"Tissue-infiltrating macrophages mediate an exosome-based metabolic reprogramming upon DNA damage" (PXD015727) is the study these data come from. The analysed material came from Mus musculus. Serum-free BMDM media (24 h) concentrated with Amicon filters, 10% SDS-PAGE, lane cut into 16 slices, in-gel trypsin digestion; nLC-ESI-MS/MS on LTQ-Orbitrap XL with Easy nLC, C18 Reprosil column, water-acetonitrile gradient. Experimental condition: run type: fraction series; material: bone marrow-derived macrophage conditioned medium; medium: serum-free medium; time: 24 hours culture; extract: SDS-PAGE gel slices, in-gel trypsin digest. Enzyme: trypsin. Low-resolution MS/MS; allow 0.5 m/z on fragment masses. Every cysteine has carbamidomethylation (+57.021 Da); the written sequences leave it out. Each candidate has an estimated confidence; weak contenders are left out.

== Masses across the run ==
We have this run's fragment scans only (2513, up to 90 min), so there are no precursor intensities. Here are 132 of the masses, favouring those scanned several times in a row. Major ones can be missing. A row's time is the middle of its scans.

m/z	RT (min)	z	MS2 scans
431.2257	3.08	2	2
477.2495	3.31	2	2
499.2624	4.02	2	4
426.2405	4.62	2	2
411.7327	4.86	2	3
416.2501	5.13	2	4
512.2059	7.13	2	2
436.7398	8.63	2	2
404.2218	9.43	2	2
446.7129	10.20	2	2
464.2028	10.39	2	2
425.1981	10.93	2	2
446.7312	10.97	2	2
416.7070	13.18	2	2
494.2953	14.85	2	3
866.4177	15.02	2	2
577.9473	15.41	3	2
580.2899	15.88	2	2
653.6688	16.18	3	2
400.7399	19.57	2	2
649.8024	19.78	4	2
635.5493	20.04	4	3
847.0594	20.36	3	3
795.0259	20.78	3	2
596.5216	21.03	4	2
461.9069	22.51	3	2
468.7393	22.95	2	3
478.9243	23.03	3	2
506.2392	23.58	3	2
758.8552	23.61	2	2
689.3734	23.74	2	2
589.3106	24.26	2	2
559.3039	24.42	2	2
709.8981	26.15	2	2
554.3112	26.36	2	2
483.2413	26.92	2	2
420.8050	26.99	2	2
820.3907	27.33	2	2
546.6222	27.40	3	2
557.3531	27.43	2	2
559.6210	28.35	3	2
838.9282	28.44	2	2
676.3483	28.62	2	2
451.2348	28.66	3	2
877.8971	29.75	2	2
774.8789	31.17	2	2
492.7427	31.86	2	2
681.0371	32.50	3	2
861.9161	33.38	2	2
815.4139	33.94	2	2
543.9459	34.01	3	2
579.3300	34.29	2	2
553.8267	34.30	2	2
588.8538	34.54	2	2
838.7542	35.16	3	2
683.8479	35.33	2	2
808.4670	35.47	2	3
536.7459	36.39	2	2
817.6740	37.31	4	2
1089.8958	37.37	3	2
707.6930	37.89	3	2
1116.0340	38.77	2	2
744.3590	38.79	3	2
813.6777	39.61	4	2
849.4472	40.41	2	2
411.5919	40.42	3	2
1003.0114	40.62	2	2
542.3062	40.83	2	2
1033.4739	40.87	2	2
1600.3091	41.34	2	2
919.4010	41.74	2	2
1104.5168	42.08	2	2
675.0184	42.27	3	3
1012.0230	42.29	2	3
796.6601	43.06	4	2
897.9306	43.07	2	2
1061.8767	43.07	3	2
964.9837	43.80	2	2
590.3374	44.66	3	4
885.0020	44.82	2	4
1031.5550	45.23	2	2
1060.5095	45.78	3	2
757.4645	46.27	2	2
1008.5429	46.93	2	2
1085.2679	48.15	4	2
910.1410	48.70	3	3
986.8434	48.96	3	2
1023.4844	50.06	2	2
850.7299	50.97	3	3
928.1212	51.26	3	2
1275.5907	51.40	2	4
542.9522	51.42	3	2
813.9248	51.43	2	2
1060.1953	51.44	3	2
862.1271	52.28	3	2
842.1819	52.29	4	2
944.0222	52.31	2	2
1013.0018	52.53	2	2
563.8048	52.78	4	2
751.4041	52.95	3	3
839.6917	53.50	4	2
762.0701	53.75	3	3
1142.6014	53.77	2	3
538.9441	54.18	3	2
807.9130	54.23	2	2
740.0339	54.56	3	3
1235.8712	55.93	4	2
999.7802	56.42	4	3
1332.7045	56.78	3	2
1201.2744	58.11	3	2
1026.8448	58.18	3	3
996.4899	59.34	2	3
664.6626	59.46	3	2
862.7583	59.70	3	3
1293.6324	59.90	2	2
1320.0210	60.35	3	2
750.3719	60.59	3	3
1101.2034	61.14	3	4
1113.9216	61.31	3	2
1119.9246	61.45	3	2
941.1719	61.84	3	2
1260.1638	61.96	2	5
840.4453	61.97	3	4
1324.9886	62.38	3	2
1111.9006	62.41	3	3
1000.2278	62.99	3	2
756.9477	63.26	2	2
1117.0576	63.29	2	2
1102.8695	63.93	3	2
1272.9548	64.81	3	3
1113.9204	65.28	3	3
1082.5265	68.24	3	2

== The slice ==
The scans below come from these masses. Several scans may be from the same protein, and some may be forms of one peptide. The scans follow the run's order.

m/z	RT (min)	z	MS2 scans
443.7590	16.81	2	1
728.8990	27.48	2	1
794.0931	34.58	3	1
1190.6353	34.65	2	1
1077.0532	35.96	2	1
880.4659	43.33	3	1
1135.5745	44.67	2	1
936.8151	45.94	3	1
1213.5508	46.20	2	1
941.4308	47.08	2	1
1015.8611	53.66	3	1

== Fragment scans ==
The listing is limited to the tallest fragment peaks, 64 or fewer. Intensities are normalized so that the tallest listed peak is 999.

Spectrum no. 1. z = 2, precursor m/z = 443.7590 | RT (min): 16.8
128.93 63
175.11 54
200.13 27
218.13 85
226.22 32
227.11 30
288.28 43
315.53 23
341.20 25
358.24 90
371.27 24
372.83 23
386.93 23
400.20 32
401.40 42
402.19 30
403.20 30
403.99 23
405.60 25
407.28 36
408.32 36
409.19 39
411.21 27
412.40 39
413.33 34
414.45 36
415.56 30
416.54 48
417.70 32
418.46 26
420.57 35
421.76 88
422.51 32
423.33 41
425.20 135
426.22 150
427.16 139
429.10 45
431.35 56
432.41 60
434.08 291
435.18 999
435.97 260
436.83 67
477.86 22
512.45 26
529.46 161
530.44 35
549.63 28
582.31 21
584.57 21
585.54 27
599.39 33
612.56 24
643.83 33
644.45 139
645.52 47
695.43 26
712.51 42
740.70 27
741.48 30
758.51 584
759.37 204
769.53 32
Peak identities:
y1 175.11
y2 288.28
y3 401.40
y4 529.46
y5 644.45
y6 758.51
b3 358.24
b5 599.39
b6 712.51
y6-NH3 741.48
b2-NH3 226.22
b3-NH3 341.20
b6-NH3 695.43
p-H2O++ 435.18
y4 M+1 530.44
y5 M+1 645.52
y6 M+1 759.37
Ranking:
#1 KNDQLLR (confidence 99%)
From: Inositol polyphosphate 5-phosphatase K (Inpp5k, Q8C5L6)

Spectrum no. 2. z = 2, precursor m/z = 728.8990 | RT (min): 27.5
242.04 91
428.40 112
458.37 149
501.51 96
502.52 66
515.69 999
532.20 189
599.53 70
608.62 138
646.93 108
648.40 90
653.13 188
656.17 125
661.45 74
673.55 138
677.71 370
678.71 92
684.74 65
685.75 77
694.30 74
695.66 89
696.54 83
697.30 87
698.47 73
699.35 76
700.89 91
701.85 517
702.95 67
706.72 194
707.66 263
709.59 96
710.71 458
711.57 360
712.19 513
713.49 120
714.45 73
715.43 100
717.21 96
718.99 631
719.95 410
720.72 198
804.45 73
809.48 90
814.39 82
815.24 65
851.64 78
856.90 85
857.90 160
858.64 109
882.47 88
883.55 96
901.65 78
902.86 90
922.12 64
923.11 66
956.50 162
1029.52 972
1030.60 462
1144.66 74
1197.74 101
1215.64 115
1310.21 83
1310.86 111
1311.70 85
Peak identities:
y5 501.51
y6 648.40
y7 804.45
y9 1029.52
y9++ 515.69
y10 1144.66
y11 1215.64
y11++ 608.62
b2 242.04
b4 428.40
b6 653.13
b7 809.48
b8 956.50
b11 1197.74
b12 1310.86
y9 M+1 1030.60
b12 M+1 1311.70
Ranking:
#1 LQADPQRFPSGIK (confidence 99%)
From: Alpha-galactosidase A (Gla, P51569)

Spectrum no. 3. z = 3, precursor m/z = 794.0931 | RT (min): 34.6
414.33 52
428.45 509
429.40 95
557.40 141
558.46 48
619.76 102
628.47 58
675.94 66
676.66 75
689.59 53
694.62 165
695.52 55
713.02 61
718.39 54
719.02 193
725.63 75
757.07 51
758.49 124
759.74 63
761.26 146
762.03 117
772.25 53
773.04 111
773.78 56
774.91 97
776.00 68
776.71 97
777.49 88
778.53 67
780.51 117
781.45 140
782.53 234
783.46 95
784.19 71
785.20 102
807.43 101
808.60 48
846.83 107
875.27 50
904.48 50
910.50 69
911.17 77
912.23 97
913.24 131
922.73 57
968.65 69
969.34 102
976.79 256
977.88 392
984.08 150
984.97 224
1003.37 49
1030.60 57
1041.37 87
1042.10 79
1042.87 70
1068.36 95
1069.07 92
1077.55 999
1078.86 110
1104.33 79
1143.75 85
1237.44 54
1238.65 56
Peak identities:
y4 428.45
y5 557.40
y6 694.62
y7 807.43
y8 922.73
y11++ 619.76
y12++ 675.94
y13++ 725.63
y15++ 846.83
y17++ 984.08
y19++ 1077.55
y20+++ 761.26
b4 414.33
b6 689.59
b9 1030.60
b10 1143.75
y14-H2O++ 773.04
y19-H2O++ 1068.36
y4 M+1 429.40
y5 M+1 558.46
y6 M+1 695.52
y7 M+1 808.60
Ranking:
#1 VKADFKELVLSNNDLHEPGVR (confidence 99%)
From: Ribonuclease inhibitor (Rnh1, Q91VI7)

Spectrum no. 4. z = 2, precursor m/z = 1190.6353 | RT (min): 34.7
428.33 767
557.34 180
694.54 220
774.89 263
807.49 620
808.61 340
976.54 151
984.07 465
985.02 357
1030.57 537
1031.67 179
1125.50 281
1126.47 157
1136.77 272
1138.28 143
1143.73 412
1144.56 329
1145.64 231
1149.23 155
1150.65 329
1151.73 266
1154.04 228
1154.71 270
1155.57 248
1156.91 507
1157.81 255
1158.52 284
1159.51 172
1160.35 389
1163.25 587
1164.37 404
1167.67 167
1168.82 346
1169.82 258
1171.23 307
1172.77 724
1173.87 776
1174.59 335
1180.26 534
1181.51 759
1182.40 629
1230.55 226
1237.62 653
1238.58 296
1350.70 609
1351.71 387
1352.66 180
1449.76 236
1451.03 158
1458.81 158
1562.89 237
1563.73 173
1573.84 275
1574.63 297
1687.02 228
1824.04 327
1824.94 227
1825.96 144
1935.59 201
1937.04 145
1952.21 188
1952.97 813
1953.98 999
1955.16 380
The same neutral mass as scan 3, at another charge and at about the same time. The peaks in common include scan 3's b9, b10, y4, y5, y6, y7 and y17++.
Peak identities:
y4 428.33
y5 557.34
y6 694.54
y7 807.49
y10 1150.65
y11 1237.62
y12 1350.70
y13 1449.76
y14 1562.89
y17++ 984.07
b9 1030.57
b10 1143.73
b13 1458.81
b14 1573.84
b15 1687.02
b16 1824.04
b17 1952.97
p-H2O++ 1181.51
y7 M+1 808.61
b9 M+1 1031.67
b10 M+1 1144.56
y10 M+1 1151.73
y11 M+1 1238.58
y12 M+1 1351.71
y14 M+1 1563.73
b16 M+1 1824.94
b17 M+1 1953.98
Ranking:
#1 VKADFKELVLSNNDLHEPGVR (confidence 99%)
From: Ribonuclease inhibitor (Rnh1, Q91VI7)

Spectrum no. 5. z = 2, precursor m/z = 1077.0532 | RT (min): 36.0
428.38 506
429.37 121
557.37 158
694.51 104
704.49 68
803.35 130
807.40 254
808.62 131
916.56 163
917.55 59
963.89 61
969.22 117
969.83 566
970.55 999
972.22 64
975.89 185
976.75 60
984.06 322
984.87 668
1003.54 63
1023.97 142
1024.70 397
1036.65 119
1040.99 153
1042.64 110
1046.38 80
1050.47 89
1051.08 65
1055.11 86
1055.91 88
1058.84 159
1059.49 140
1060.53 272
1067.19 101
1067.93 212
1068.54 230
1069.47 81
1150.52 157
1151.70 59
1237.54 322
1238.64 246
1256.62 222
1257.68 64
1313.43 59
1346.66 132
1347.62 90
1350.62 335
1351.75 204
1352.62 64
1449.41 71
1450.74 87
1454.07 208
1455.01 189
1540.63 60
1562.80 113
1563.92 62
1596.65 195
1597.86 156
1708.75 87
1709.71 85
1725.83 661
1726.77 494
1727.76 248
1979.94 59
Against scan 4, the neutral mass is about 227.16 Da lighter. The peaks in common include scan 4's y5, y6, y7, y10, y11, y12, y14 and y17++. Moved by the same mass: scan 4's b9 to 803.35 (b7 here), b10 to 916.56 (b8 here), b14 to 1346.66 (b12 here), b16 to 1596.65 (b14 here), b17 to 1725.83 (b15 here).
Peak identities:
y4 428.38
y5 557.37
y6 694.51
y7 807.40
y9 1036.65
y10 1150.52
y11 1237.54
y12 1350.62
y14 1562.80
y17++ 984.06
b6 704.49
b7 803.35
b8 916.56
b9 1003.54
b12 1346.66
b14 1596.65
b15 1725.83
b15-NH3 1708.75
p-H2O++ 1067.93
y4 M+1 429.37
b8 M+1 917.55
y10 M+1 1151.70
y11 M+1 1238.64
b12 M+1 1347.62
y12 M+1 1351.75
y14 M+1 1563.92
b15-NH3 M+1 1709.71
b15 M+1 1726.77
Ranking:
#1 ADFKELVLSNNDLHEPGVR (confidence 99%)
From: Ribonuclease inhibitor (Rnh1, Q91VI7)

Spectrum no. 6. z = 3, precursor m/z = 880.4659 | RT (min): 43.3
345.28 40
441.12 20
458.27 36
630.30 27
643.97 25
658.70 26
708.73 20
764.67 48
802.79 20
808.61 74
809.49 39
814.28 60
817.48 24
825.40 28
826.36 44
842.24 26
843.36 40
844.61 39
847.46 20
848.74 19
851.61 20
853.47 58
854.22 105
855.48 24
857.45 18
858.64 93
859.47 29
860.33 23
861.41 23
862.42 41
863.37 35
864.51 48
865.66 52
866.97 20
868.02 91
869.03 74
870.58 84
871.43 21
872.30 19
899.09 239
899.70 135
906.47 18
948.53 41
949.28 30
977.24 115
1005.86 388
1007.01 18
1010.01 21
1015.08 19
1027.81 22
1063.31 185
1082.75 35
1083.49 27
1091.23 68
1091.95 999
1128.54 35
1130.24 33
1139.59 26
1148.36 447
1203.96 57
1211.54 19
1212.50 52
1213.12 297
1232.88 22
Peak identities:
y13++ 764.67
y15++ 870.58
y16++ 899.09
y17++ 948.53
y18++ 977.24
y19++ 1005.86
y20++ 1063.31
y21++ 1091.95
y22++ 1148.36
y23++ 1213.12
b3 345.28
b4 458.27
b6 630.30
b9 843.36
b9-H2O 825.40
Ranking:
#1 TNELGDGGVGLVLQGLQNPTCKIQK (confidence 99%)
From: Ribonuclease inhibitor (Rnh1, Q91VI7)

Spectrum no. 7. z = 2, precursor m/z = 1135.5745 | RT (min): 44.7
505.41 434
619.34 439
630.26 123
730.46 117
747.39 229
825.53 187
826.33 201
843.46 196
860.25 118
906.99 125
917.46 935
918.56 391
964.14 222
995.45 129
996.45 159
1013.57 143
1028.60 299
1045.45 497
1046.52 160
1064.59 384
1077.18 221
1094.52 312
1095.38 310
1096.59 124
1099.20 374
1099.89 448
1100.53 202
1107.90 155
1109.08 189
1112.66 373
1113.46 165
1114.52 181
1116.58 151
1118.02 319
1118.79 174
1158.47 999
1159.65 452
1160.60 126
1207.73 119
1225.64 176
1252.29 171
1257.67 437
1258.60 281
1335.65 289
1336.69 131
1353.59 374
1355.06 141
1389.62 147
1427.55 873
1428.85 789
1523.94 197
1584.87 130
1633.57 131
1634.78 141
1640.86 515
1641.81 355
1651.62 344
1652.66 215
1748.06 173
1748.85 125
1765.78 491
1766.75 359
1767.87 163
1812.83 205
Peak identities:
y4 505.41
y5 619.34
y6 747.39
y7 860.25
y8 917.46
y9 1045.45
y10 1158.47
y11 1257.67
y13 1427.55
y16 1640.86
y18 1812.83
y18++ 906.99
b6 630.26
b11 1013.57
b12 1112.66
b13 1225.64
b14 1353.59
b16 1523.94
b17 1651.62
b18 1765.78
b9-H2O 825.53
b9-NH3 826.33
b11-H2O 995.45
b11-NH3 996.45
b12-H2O 1094.52
b13-H2O 1207.73
b14-H2O 1335.65
b9 or y7-NH3 843.46
y8 M+1 918.56
y9 M+1 1046.52
b12 M+1 1113.46
y10 M+1 1159.65
y11 M+1 1258.60
y16 M+1 1641.81
b17 M+1 1652.66
b18 M+1 1766.75
Ranking:
#1 TNELGDGGVGLVLQGLQNPTCK (confidence 99%)
From: Ribonuclease inhibitor (Rnh1, Q91VI7)

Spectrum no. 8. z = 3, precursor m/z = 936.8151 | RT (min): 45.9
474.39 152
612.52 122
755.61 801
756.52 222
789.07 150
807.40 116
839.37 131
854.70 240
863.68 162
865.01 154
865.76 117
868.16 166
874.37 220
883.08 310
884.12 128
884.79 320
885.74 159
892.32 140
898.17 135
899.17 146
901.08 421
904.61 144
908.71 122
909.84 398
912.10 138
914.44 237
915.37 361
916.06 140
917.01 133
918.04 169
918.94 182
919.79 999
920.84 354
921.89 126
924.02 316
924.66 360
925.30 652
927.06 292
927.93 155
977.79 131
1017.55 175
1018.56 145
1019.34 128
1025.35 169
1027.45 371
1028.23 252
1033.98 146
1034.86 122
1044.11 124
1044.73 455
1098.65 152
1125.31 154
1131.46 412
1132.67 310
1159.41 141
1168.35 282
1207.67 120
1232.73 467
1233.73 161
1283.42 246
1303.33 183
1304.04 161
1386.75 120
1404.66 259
Peak identities:
y4 474.39
y7 755.61
y8 884.79
y9 1044.73
y10 1131.46
y11 1232.73
b5 612.52
b7 854.70
b8 1017.55
b13++ 789.07
b15++ 883.08
b17++ 1027.45
b20++ 1168.35
b11-H2O or y13-H2O 1386.75
y13 or b11 1404.66
y7 M+1 756.52
y8 M+1 885.74
b8 M+1 1018.56
y11 M+1 1233.73
Ranking:
#1 LEKLQLEYCNLTATSCEPLASVLR (confidence 99%)
From: Ribonuclease inhibitor (Rnh1, Q91VI7)

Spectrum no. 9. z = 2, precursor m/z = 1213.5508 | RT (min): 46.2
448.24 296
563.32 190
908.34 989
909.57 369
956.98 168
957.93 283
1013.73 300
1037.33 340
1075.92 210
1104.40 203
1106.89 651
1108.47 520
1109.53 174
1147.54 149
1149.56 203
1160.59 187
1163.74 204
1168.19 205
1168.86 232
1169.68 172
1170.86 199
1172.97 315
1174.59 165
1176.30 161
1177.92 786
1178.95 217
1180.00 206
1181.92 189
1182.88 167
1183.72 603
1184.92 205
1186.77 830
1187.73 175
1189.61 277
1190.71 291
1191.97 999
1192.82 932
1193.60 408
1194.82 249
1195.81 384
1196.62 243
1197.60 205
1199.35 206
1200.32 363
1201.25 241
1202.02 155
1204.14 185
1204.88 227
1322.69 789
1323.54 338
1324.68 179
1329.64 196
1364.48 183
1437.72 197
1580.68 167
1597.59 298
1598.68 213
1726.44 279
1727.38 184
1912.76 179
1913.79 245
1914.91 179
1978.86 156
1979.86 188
Peak identities:
y3 448.24
y4 563.32
y7 908.34
y8 1037.33
y9 1108.47
y11 1322.69
y12 1437.72
y13 1597.59
y14 1726.44
y15 1912.76
y15++ 956.98
y16++ 1013.73
y17++ 1106.89
b8 1104.40
b16 1978.86
y13-NH3 1580.68
b9-H2O 1199.35
y9 M+1 1109.53
y11 M+1 1323.54
y13 M+1 1598.68
y14 M+1 1727.38
y15 M+1 1913.79
b16 M+1 1979.86
Ranking:
#1 TLWLWECDITAEGCKDLCR (confidence 99%)
From: Ribonuclease inhibitor (Rnh1, Q91VI7)

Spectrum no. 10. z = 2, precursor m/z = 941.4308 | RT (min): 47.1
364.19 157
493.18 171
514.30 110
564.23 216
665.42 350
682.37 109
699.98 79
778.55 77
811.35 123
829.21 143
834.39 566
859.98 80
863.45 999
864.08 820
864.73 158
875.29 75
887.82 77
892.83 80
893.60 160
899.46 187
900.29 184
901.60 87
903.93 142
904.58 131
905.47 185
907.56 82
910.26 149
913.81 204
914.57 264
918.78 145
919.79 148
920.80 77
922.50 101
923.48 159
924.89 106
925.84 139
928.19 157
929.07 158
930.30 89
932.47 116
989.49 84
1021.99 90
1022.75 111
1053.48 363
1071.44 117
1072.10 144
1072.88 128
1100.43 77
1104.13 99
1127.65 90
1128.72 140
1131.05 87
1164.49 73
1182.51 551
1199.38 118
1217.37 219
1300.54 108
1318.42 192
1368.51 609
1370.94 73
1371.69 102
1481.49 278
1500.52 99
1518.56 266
Against scan 9, this peptide measures about 544.24 Da lighter. Shifted by that mass: scan 9's y7 to 364.19 (y3 here), y8 to 493.18 (y4 here), y9 to 564.23 (y5 here), y11 to 778.55 (y7 here), y12 to 893.60 (y8 here).
Peak identities:
y3 364.19
y4 493.18
y5 564.23
y6 665.42
y7 778.55
y8 893.60
y9 1053.48
y10 1182.51
y11 1368.51
y12 1481.49
y13++ 834.39
b4 514.30
b6 829.21
b7 989.49
b9 1217.37
b10 1318.42
b12 1518.56
y8-H2O 875.29
y10-H2O 1164.49
b5-H2O 682.37
b6-H2O 811.35
b9-H2O 1199.38
b10-H2O 1300.54
b11-H2O 1371.69
b12-H2O 1500.52
p-H2O++ 932.47
Ranking:
#1 TLWLWECDITAEGCK (confidence 99%)
From: Ribonuclease inhibitor (Rnh1, Q91VI7)

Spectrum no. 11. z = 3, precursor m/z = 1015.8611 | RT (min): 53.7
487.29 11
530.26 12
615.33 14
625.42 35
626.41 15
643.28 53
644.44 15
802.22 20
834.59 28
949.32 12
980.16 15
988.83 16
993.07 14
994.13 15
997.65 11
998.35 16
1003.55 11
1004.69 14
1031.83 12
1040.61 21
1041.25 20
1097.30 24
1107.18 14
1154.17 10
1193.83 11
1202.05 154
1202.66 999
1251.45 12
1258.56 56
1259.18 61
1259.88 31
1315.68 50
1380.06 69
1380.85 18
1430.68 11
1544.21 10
Peak identities:
y7 834.59
y18++ 1097.30
y20++ 1202.05
y21++ 1258.56
y23++ 1380.06
b5 643.28
b5-H2O 625.42
b5-H2O M+1 626.41
b5 M+1 644.44
Ranking:
#1 WTELLPLIQQYEVVRLDDCGLTEVR (confidence 90%)
From: Ribonuclease inhibitor (Rnh1, Q91VI7)

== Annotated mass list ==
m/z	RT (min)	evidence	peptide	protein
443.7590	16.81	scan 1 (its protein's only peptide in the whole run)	KNDQLLR	Inpp5k (rests on one peptide)
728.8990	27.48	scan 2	LQADPQRFPSGIK	Gla
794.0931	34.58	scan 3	VKADFKELVLSNNDLHEPGVR	Rnh1
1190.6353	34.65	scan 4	VKADFKELVLSNNDLHEPGVR	Rnh1
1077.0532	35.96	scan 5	ADFKELVLSNNDLHEPGVR	Rnh1
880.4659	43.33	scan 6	TNELGDGGVGLVLQGLQNPTCKIQK	Rnh1
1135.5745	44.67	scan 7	TNELGDGGVGLVLQGLQNPTCK	Rnh1
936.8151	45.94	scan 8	LEKLQLEYCNLTATSCEPLASVLR	Rnh1
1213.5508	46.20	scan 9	TLWLWECDITAEGCKDLCR	Rnh1
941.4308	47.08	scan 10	TLWLWECDITAEGCK	Rnh1
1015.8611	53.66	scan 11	WTELLPLIQQYEVVRLDDCGLTEVR	Rnh1

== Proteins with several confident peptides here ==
- Scans 3, 4, 5, 6, 7, 8, 9, 10 and 11: 8 peptides of Ribonuclease inhibitor (Rnh1, Q91VI7). These scans cover residues 15-39, 60-84, 139-183 and 255-273 of its 456 residues.